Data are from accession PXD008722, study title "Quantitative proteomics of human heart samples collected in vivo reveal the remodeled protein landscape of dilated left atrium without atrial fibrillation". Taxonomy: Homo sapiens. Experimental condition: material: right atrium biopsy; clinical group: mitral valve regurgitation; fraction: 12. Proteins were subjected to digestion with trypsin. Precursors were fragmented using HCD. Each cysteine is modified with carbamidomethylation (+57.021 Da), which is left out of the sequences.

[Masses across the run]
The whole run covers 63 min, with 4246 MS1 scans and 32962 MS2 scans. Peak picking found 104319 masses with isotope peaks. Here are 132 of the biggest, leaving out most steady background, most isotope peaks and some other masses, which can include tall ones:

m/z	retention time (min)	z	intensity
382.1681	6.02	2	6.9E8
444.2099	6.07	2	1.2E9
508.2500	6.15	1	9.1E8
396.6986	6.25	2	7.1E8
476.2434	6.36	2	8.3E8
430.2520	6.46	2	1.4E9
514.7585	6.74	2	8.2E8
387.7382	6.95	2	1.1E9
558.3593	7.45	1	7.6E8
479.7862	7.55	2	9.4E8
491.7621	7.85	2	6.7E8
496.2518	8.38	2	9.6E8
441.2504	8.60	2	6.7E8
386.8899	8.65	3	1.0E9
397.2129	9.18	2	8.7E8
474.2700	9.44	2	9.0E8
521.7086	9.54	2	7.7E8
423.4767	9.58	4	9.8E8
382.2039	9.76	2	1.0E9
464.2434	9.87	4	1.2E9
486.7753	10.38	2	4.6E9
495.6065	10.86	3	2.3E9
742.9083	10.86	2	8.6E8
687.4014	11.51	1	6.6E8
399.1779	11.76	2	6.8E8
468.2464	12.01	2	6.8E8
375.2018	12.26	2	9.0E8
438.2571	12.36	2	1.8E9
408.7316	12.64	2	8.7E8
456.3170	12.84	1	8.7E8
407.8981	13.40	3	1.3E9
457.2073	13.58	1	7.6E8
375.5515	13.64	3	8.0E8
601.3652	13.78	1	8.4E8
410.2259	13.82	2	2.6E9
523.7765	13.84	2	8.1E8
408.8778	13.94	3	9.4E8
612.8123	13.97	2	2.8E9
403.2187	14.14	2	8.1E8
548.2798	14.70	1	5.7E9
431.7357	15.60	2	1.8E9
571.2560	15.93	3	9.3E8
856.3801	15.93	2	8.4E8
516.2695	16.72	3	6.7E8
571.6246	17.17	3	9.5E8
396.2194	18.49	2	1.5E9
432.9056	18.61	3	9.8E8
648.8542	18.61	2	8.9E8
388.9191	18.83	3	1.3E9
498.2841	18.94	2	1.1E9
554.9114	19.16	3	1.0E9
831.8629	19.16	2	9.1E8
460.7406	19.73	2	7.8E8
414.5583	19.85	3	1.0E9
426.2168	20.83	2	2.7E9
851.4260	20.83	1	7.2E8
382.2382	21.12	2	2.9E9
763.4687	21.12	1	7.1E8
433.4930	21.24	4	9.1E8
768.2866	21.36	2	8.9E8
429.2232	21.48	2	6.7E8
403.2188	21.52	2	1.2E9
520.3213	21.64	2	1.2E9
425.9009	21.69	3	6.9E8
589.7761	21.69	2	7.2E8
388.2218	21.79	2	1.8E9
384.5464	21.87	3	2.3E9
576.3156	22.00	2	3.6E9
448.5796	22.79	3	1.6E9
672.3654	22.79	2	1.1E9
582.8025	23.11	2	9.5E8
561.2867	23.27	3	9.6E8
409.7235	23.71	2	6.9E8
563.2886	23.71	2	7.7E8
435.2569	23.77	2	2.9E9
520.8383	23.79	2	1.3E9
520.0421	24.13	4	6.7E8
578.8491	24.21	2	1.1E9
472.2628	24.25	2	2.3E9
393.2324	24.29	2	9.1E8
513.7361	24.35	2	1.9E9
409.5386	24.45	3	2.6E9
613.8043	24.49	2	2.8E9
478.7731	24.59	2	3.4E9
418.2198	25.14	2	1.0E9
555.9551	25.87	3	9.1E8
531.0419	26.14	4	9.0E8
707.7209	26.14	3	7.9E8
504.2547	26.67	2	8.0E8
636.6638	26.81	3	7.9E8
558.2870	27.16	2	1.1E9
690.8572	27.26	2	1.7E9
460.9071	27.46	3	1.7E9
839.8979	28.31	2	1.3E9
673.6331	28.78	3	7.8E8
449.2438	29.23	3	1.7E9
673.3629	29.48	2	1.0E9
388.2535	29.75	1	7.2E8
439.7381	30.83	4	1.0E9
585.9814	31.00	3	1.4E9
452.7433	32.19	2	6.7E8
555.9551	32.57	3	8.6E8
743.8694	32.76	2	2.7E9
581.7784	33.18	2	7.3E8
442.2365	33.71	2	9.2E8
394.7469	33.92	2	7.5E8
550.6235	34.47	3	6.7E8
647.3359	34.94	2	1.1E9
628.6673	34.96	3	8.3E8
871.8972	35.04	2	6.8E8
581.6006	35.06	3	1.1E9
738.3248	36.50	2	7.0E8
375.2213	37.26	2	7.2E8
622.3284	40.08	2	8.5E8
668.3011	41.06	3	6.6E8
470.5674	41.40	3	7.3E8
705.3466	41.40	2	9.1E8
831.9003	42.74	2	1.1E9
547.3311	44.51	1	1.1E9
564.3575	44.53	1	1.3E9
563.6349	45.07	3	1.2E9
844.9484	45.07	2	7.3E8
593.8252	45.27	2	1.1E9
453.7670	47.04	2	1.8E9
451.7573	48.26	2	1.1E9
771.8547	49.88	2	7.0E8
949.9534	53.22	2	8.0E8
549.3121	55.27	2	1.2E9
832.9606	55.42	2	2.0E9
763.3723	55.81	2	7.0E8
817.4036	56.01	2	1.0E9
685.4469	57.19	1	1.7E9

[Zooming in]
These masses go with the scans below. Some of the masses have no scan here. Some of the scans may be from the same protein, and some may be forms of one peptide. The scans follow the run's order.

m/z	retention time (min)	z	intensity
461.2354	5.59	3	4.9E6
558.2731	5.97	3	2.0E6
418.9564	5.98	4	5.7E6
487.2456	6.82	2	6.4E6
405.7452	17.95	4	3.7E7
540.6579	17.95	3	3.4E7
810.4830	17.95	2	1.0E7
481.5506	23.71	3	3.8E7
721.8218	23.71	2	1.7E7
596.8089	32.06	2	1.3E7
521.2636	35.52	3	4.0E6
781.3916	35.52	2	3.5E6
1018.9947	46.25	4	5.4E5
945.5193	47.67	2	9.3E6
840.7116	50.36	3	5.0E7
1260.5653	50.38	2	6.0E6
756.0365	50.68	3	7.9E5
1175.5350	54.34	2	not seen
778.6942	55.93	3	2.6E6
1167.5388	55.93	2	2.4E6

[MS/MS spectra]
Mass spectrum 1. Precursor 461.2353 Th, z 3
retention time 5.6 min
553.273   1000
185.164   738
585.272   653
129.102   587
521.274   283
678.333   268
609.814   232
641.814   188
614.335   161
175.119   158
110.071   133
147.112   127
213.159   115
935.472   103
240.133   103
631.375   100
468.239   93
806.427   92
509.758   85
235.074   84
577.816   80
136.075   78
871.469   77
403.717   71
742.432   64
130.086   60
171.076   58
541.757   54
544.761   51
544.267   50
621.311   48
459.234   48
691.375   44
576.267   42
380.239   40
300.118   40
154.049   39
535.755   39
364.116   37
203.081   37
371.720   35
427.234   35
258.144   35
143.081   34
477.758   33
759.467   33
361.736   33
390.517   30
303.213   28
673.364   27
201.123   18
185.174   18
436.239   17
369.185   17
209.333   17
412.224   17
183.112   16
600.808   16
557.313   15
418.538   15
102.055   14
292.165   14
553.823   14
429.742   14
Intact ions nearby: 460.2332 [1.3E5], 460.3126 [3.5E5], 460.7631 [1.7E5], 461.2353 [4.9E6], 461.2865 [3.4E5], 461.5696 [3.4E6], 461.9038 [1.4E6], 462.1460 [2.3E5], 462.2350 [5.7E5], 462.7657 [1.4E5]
Fragment annotation: 553.273: y10-CH4SO^2 | 185.164: a2 | 585.272: y10^2 | 678.333: y6 | 609.814: y11-CH4SO^2 | 641.814: y11^2 | 614.335: y6-CH4SO | 175.119: y1 | 213.159: b2 | 935.472: y8 | 468.239: y8^2 | 806.427: y7 | 509.758: y9-CH4SO^2 | 871.469: y8-CH4SO | 403.717: y7^2 | 742.432: y7-CH4SO | 541.757: y9^2 | 621.311: y5 | 459.234: y8-H2O^2 | 576.267: b5 | 364.116: int SM(+15.99)E | 371.720: y7-CH4SO^2 | 390.517: y10^3 | 303.213: y2 | 436.239: y8-CH4SO^2 | 557.313: y5-CH4SO | 102.055: imm. E
Proposed peptides: {"VISM(+15.99)EKGGNM(+15.99)KR": "confident, 99%"}

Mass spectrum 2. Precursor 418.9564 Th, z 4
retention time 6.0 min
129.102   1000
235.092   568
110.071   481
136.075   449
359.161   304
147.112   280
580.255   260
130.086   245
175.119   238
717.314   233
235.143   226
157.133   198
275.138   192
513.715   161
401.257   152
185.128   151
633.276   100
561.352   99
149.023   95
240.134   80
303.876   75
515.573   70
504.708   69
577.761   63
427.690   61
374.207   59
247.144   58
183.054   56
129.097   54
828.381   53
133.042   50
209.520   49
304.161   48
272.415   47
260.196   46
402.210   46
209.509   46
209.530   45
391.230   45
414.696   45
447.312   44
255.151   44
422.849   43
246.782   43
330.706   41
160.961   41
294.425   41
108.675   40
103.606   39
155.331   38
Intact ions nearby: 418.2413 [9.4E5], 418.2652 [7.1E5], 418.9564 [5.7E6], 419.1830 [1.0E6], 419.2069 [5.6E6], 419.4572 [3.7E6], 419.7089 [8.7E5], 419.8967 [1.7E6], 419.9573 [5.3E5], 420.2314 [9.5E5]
Fragment annotation: 129.102: y1-H2O | 110.071: imm. H | 136.075: imm. Y | 359.161: y5^2 | 147.112: y1 | 580.255: y4 | 130.086: y1-NH3 | 717.314: y5 | 275.138: b2-NH3 | 513.715: y8^2 | 633.276: y10-NH3^2 | 515.573: y12^3 | 504.708: y8-H2O^2 | 577.761: y9^2 | 427.690: y6^2 | 374.207: b3-NH3 | 133.042: imm. C(cam) | 260.196: y2 | 391.230: b3 | 414.696: p-NH3^4
Proposed peptides: {"KYVQKDGHHCCLK": "confident, 99%"}

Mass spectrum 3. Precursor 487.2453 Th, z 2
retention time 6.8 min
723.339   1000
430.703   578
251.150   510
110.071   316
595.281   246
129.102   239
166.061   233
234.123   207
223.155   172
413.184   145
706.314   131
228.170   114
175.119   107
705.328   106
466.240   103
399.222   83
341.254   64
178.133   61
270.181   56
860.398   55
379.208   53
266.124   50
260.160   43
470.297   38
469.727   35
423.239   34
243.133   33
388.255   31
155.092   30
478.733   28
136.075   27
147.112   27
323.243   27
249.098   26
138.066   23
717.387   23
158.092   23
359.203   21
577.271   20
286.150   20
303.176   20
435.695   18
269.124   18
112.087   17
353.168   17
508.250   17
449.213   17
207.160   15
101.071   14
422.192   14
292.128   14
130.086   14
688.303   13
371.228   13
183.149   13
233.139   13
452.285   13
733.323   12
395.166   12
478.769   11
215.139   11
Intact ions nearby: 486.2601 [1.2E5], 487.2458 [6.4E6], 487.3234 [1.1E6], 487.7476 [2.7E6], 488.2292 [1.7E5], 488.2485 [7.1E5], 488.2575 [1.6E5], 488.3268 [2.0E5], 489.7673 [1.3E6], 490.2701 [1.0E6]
Fragment annotation: 723.339: y5 | 430.703: y6^2 | 251.150: b2 | 110.071: imm. H | 595.281: y4 | 223.155: a2 | 706.314: y5-NH3 | 175.119: y1 | 705.328: y5-H2O | 466.240: y3 | 860.398: y6 | 379.208: b3 | 266.124: int HQ | 478.733: p-NH3^2 | 136.075: imm. Y | 158.092: y1-NH3 | 577.271: y4-H2O | 286.150: y2-NH3 | 303.176: y2 | 112.087: imm. R-NH3 | 353.168: y5-H2O^2 | 508.250: b4 | 449.213: y3-NH3 | 101.071: imm. Q | 422.192: y6-NH3^2 | 292.128: int YQ | 233.139: b2-H2O | 395.166: int HQE
Proposed peptides: {"LHQEYQR": "confident, 99%"}

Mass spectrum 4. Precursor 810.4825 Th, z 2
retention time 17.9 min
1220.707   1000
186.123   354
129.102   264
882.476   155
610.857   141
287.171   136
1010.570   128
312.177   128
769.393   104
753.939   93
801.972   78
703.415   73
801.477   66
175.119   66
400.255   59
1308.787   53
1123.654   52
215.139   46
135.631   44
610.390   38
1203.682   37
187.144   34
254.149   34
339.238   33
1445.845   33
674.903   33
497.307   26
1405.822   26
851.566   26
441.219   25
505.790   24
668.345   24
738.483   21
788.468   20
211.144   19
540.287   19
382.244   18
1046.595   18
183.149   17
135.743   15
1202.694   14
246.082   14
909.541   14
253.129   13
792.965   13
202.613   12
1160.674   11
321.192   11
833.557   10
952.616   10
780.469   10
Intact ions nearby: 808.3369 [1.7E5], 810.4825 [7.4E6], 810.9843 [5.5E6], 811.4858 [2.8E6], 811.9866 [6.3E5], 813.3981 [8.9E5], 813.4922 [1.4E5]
Fragment annotation: 1220.707: y10 | 186.123: int GK | 882.476: y7 | 610.857: y10^2 | 287.171: int TGK | 1010.570: y8 | 312.177: y2 | 769.393: y6 | 753.939: y13^2 | 801.972: p-NH3^2 | 703.415: y12^2 | 801.477: p-H2O^2 | 175.119: y1 | 400.255: b4 | 1308.787: b12 | 1123.654: y9 | 215.139: b2 | 610.390: b6 | 1203.682: y10-NH3 | 187.144: a2 | 254.149: b3-H2O | 339.238: int KPI | 1445.845: b13 | 674.903: y11^2 | 497.307: b5 | 1405.822: y12 | 851.566: b8 | 441.219: y3 | 505.790: y8^2 | 668.345: y5 | 738.483: b7 | 211.144: int PI | 540.287: y4 | 382.244: b4-H2O | 183.149: int PI-CO | 1202.694: y10-H2O | 833.557: b8-H2O | 952.616: b9
Proposed peptides: {"ITGKPIKLTQVEHR": "confident, 99%"}

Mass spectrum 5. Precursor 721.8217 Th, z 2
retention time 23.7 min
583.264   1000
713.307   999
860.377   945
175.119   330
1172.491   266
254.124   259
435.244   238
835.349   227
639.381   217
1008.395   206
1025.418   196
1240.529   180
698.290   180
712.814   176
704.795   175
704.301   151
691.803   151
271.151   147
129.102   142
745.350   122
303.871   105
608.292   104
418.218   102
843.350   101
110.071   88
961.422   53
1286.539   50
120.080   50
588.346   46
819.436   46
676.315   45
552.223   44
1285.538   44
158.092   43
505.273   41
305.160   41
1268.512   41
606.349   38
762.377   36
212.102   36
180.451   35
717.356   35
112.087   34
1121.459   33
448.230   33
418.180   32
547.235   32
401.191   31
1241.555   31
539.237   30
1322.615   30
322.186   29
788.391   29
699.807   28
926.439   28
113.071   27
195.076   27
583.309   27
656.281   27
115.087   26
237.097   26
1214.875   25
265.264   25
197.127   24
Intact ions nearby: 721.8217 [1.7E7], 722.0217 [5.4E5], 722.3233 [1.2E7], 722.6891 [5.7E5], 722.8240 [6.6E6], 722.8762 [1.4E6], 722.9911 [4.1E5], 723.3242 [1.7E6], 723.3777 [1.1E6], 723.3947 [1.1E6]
Fragment annotation: 583.264: y4 | 713.307: p-NH3^2 | 860.377: b6 | 175.119: y1 | 1172.491: y8 | 254.124: b2-NH3 | 835.349: y6 | 1008.395: y7-NH3 | 1025.418: y7 | 1240.529: a9 | 698.290: y5 | 712.814: p-H2O^2 | 271.151: b2 | 745.350: b5 | 608.292: b4 | 418.218: b3 | 843.350: b6-NH3 | 110.071: imm. H | 961.422: b7 | 120.080: imm. F | 552.223: b8-H2O^2 | 158.092: y1-NH3 | 305.160: y2-NH3 | 1268.512: b9 | 717.356: a5 | 112.087: imm. R-NH3 | 1121.459: b8 | 418.180: y6^2 | 401.191: b3-NH3 | 322.186: y2 | 656.281: y9-NH3^2
Proposed peptides: {"NRFW(+3.99)HDTCFR": "probable, 90%"}

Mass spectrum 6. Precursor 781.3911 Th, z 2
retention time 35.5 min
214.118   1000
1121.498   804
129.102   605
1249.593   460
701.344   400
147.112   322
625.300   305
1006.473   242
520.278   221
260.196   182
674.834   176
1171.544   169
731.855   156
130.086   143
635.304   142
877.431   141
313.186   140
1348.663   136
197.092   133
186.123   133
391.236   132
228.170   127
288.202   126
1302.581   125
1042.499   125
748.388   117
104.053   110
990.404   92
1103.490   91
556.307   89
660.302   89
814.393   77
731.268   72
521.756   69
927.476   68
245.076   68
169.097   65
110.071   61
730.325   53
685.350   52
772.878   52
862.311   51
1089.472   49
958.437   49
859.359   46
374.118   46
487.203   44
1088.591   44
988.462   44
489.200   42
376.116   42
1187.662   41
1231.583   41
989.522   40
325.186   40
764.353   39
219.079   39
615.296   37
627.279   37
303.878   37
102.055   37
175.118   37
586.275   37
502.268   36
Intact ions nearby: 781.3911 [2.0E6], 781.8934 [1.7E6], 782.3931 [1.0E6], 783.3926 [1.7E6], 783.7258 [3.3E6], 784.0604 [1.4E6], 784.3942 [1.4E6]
Fragment annotation: 214.118: b2 | 1121.498: y9 | 129.102: y1-H2O | 1249.593: y10 | 147.112: y1 | 625.300: y10^2 | 1006.473: y8 | 520.278: y4 | 260.196: y2 | 674.834: y11^2 | 1171.544: b10 | 731.855: y12^2 | 130.086: y1-NH3 | 635.304: y5 | 877.431: y7 | 313.186: b3 | 1348.663: y11 | 197.092: b2-NH3 | 186.123: a2 | 391.236: y3 | 228.170: int VK | 1302.581: b11 | 1042.499: b9 | 748.388: y6 | 104.053: imm. M | 1103.490: y9-H2O | 556.307: b5 | 814.393: b7 | 521.756: b9^2 | 927.476: b8 | 245.076: int N(+0.98)E | 685.350: b6 | 772.878: p-NH3^2 | 374.118: int N(+0.98)EE | 487.203: int N(+0.98)EEI | 988.462: y8-H2O | 489.200: int IDEM | 376.116: int DEM | 1231.583: y10-H2O | 102.055: imm. E | 586.275: b10^2 | 502.268: y4-H2O
Proposed peptides: {"VNVKN(+0.98)EEIDEMIK": "confident, 99%"}

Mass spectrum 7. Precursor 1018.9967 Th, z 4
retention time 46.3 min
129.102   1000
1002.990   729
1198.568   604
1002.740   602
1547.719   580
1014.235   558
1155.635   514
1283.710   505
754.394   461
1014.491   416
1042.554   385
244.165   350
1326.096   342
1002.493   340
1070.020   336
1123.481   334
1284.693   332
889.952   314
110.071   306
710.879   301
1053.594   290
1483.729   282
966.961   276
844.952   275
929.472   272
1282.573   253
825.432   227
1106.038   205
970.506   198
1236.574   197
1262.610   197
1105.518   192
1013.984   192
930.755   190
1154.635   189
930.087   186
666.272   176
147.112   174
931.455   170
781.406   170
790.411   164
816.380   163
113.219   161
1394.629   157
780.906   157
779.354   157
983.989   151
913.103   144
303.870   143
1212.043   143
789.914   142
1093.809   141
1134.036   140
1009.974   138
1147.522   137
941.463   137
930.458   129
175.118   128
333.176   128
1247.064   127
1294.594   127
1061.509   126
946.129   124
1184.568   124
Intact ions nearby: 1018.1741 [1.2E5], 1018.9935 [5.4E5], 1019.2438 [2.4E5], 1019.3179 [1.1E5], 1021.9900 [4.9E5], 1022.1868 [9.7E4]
Fragment annotation: 129.102: y1-H2O | 1002.990: p-CH4SO^4 13C2 | 1198.568: b24^2 | 1002.740: p-CH4SO^4 13C | 1547.719: y14 | 1014.235: p-NH3^4 | 1155.635: b11 | 754.394: b14^2 | 1014.491: p-NH3^4 13C | 1042.554: b10 | 1326.096: y26^2 | 1002.493: p-CH4SO^4 | 1070.020: b21^2 | 1123.481: y10 | 889.952: b17^2 | 110.071: imm. H | 710.879: b13^2 | 1483.729: y14-CH4SO | 966.961: y18^2 | 929.472: b9 | 1282.573: y25^2 | 825.432: b16^2 | 1236.574: y11 | 1262.610: b25^2 | 1105.518: b22^2 | 1013.984: p-H2O^4 | 930.087: y27^3 | 666.272: y6 | 147.112: y1 | 931.455: y17^2 | 781.406: b15-NH3^2 | 790.411: b15^2 13C | 816.380: b8 | 1394.629: y27^2 | 780.906: b15-H2O^2 | 779.354: y7 | 983.989: b19^2 | 789.914: b15^2 | 1134.036: b23^2 | 333.176: y3 | 1247.064: y24^2 | 1061.509: b21-NH3^2
Proposed peptides: {"SVASRGEEILIQHSAAETSGDAGEKPDVLSQELGM(+15.99)EGEK picked at isotope +2": "confident, 99%"}

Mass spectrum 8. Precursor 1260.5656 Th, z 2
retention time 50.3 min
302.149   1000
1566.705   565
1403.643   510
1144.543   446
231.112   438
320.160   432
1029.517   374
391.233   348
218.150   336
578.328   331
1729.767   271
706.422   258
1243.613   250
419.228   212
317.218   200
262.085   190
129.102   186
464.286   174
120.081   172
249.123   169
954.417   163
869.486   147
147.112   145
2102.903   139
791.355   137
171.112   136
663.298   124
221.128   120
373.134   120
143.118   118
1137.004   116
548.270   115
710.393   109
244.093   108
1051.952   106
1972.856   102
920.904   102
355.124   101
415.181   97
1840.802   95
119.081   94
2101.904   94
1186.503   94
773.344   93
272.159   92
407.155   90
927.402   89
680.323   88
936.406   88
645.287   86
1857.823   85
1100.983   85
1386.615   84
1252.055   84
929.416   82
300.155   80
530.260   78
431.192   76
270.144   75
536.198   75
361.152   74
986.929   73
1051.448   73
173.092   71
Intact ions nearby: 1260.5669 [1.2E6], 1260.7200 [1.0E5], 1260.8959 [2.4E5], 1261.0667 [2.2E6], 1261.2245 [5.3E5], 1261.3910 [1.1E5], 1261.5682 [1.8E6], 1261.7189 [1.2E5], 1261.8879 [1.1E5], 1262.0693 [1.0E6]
Fragment annotation: 302.149: b3-H2O | 1566.705: y12 | 1403.643: y11 | 1144.543: y9 | 231.112: b2-H2O | 320.160: b3 | 1029.517: y8 | 391.233: a4 | 218.150: y2 | 578.328: y5 | 1729.767: y13 | 706.422: y6 | 1243.613: y10 | 419.228: b4 | 317.218: y3 | 129.102: y1-H2O | 464.286: y4 | 120.081: imm. F | 249.123: b2 | 954.417: b8 | 869.486: y7 | 147.112: y1 | 2102.903: y16 13C | 791.355: b7 | 171.112: int AV | 663.298: b6 | 221.128: a2 | 373.134: int EDQ | 143.118: int AV-CO | 548.270: b5 | 244.093: int DQ | 1051.952: y16^2 13C | 1972.856: y15 | 920.904: y14-NH3^2 | 355.124: int EDQ-H2O | 415.181: int AVED | 1840.802: y14-NH3 | 2101.904: y16 | 773.344: b7-H2O | 272.159: int TAV | 407.155: int DQY | 936.406: b8-H2O | 645.287: b6-H2O | 1857.823: y14 | 1100.983: y17^2 | 1386.615: y11-NH3 | 1252.055: p-NH3^2 | 929.416: y14^2 | 300.155: int AVE | 530.260: b5-H2O | 536.198: int EDQY | 986.929: y15^2 | 1051.448: y16^2 | 173.092: int TA
Proposed peptides: {"FTAVEDQYYCVDCYKNFVAK": "confident, 99%"}

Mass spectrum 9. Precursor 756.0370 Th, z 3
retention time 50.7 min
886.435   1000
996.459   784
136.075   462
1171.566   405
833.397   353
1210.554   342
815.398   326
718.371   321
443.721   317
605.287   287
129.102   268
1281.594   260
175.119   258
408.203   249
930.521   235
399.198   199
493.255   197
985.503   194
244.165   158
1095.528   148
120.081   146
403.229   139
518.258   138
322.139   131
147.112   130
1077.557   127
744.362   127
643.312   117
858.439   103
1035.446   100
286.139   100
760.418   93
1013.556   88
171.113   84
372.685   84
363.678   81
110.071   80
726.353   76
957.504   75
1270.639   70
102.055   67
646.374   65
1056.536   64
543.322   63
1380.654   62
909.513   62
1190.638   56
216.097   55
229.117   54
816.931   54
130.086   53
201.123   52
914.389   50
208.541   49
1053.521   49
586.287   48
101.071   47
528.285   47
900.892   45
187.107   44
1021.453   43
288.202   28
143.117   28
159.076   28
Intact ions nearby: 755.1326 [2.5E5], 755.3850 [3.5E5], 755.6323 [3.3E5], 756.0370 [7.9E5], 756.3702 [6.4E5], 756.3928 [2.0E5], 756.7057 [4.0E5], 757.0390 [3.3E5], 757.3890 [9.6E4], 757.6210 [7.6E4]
Fragment annotation: 886.435: b10 | 996.459: y8 | 136.075: imm. Y | 1171.566: b13 | 833.397: y7 | 1210.554: y10 | 815.398: b9 | 718.371: y6 | 443.721: b10^2 | 605.287: y5 | 1281.594: y11 | 175.119: y1 | 408.203: b9^2 | 399.198: b9-H2O^2 | 493.255: b11^2 | 985.503: b11 | 1095.528: y9 | 403.229: y3 | 518.258: y4 | 744.362: b8 | 643.312: b7 | 858.439: a10 | 286.139: int VAD | 171.113: int AV | 372.685: b8^2 | 363.678: b8-H2O^2 | 726.353: y13^2 | 957.504: a11 | 1270.639: b14 | 1056.536: b12 | 1380.654: y12 | 216.097: int GTG | 229.117: int DI | 201.123: int IS | 586.287: b13^2 | 528.285: b6 | 143.117: int AV-CO | 159.076: int GT
Proposed peptides: {"RGTGGVDTAAVADVYDISN(+0.98)IDR": "confident, 99%"}

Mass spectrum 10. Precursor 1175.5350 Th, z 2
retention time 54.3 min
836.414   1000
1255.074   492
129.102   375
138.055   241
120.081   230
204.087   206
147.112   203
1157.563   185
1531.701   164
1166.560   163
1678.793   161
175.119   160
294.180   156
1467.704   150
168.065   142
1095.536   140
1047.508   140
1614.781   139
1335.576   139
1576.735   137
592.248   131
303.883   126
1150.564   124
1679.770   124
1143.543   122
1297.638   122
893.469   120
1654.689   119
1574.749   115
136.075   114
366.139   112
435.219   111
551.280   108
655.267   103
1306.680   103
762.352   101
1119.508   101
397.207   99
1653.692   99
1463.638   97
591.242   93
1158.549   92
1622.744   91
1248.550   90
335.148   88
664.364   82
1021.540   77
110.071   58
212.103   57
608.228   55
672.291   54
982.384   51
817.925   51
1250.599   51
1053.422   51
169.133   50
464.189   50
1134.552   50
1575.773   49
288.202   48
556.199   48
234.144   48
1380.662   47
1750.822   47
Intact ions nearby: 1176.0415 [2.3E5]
Fragment annotation: 129.102: y1-H2O | 120.081: imm. F | 147.112: y1 | 1531.701: y12 | 294.180: y2 | 1467.704: y12-CH4SO | 1614.781: y13-CH4SO | 1150.564: y9 | 1297.638: y10 | 893.469: y7 | 551.280: y4 | 655.267: b8-NH3 | 664.364: y5 | 672.291: b8 | 1053.422: b11 | 556.199: b7-NH3
Proposed peptides: {"AGGAN(+0.98)SNVFSM(+15.99)FEQTQIQEFK": "likely, 80%", "AGGANSN(+0.98)VFSM(+15.99)FEQTQIQEFK": "unlikely, 10%"}

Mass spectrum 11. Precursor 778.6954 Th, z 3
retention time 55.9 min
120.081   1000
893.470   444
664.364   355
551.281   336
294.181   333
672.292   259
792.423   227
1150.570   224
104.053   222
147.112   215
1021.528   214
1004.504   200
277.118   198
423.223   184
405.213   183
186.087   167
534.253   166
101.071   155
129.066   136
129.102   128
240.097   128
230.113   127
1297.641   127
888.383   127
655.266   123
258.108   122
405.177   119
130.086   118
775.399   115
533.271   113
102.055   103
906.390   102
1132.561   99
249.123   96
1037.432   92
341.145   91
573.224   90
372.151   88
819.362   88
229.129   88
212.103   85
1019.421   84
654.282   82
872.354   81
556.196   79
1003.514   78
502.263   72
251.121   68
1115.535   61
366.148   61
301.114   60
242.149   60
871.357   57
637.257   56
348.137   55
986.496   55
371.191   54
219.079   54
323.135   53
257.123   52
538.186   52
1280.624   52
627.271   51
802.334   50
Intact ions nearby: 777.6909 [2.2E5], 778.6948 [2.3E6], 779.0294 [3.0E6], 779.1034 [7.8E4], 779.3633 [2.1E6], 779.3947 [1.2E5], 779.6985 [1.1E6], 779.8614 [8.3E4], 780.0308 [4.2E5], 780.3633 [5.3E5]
Fragment annotation: 120.081: imm. F | 893.470: y7 | 664.364: y5 | 551.281: y4 | 294.181: y2 | 672.292: b8 | 792.423: y6 | 1150.570: y9 | 104.053: imm. M | 147.112: y1 | 1021.528: y8 | 1004.504: y8-NH3 | 277.118: int FE | 423.223: y3 | 405.213: y3-H2O | 186.087: b3 | 534.253: y4-NH3 | 101.071: a2 | 129.066: b2 | 129.102: y1-H2O | 240.097: int EQ-H2O | 230.113: int QT | 1297.641: y10 | 888.383: b10-H2O | 655.266: b8-NH3 | 258.108: int EQ | 405.177: int FEQ | 130.086: y1-NH3 | 775.399: y6-NH3 | 533.271: y4-H2O | 102.055: imm. E | 906.390: b10 | 1132.561: y9-H2O | 249.123: int FE-CO | 1037.432: b11 | 573.224: b7 | 372.151: b5 | 819.362: b9 | 229.129: a4 | 212.103: int QT-H2O | 1019.421: b11-H2O | 654.282: b8-H2O | 556.196: b7-NH3 | 1003.514: y8-H2O | 502.263: y8-H2O^2 | 366.148: int FSM | 301.114: int GGAN(+0.98) | 242.149: int QI | 348.137: int FSM-H2O | 371.191: int IQE | 219.079: int SM | 257.123: b4 | 802.334: b9-NH3
Proposed peptides: {"AGGAN(+0.98)SNVFSMFEQTQIQEFK": "probable, 90%"}

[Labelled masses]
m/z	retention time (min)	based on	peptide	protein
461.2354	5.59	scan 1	VISM(+15.99)EKGGNM(+15.99)KR	CKMT2 (or a close relative)
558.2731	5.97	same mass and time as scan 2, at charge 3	KYVQKDGHHCCLK	FHL1 (or a close relative)
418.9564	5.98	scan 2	KYVQKDGHHCCLK	FHL1 (or a close relative)
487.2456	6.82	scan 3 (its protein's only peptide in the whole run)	LHQEYQR	SYNE1 (rests on one peptide)
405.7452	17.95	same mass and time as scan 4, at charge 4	ITGKPIKLTQVEHR	SERPINF1
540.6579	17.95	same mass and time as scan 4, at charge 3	ITGKPIKLTQVEHR	SERPINF1
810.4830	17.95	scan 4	ITGKPIKLTQVEHR	SERPINF1
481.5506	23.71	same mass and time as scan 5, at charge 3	NRFW(+3.99)HDTCFR	FHL1 (or a close relative)
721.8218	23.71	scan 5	NRFW(+3.99)HDTCFR	FHL1 (or a close relative)
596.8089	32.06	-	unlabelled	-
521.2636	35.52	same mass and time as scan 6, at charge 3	VNVKN(+0.98)EEIDEMIK	MYL2
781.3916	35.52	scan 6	VNVKN(+0.98)EEIDEMIK	MYL2
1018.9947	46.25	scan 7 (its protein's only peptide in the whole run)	SVASRGEEILIQHSAAETSGDAGEKPDVLSQELGM(+15.99)EGEK picked at isotope +2	SYNE1 (rests on one peptide)
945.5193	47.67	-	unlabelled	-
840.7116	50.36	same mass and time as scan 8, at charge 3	FTAVEDQYYCVDCYKNFVAK	FHL1 (or a close relative)
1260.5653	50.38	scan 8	FTAVEDQYYCVDCYKNFVAK	FHL1 (or a close relative)
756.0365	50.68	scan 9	RGTGGVDTAAVADVYDISN(+0.98)IDR	CKMT2
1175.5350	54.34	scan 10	AGGAN(+0.98)SNVFSM(+15.99)FEQTQIQEFK (site uncertain)	MYL2
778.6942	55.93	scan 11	AGGAN(+0.98)SNVFSMFEQTQIQEFK	MYL2
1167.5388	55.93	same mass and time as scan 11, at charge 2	AGGAN(+0.98)SNVFSMFEQTQIQEFK	MYL2

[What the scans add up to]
- Scans 1 and 9: 2 peptides of Creatine kinase S-type, mitochondrial (CKMT2, P17540). These scans cover residues 271-282 and 354-375 of its 419 residues. 1 of the peptides could also come from a close relative.
- Scans 2, 5 and 8: 3 peptides of Isoform 5 of Four and a half LIM domains protein 1 (FHL1, Q13642-5). These scans cover residues 34-46, 74-83 and 216-235 of its 296 residues. Each could also come from a close relative.
- Scans 3 and 7: 2 peptides of Nesprin-1 (SYNE1, Q8NF91). These scans cover residues 3493-3499 and 6250-6288 of its 8797 residues.
- Scans 6, 10 and 11: 2 peptides of Myosin regulatory light chain 2, ventricular/cardiac muscle isoform (MYL2, P10916). These scans cover residues 10-30 and 59-71 of its 166 residues.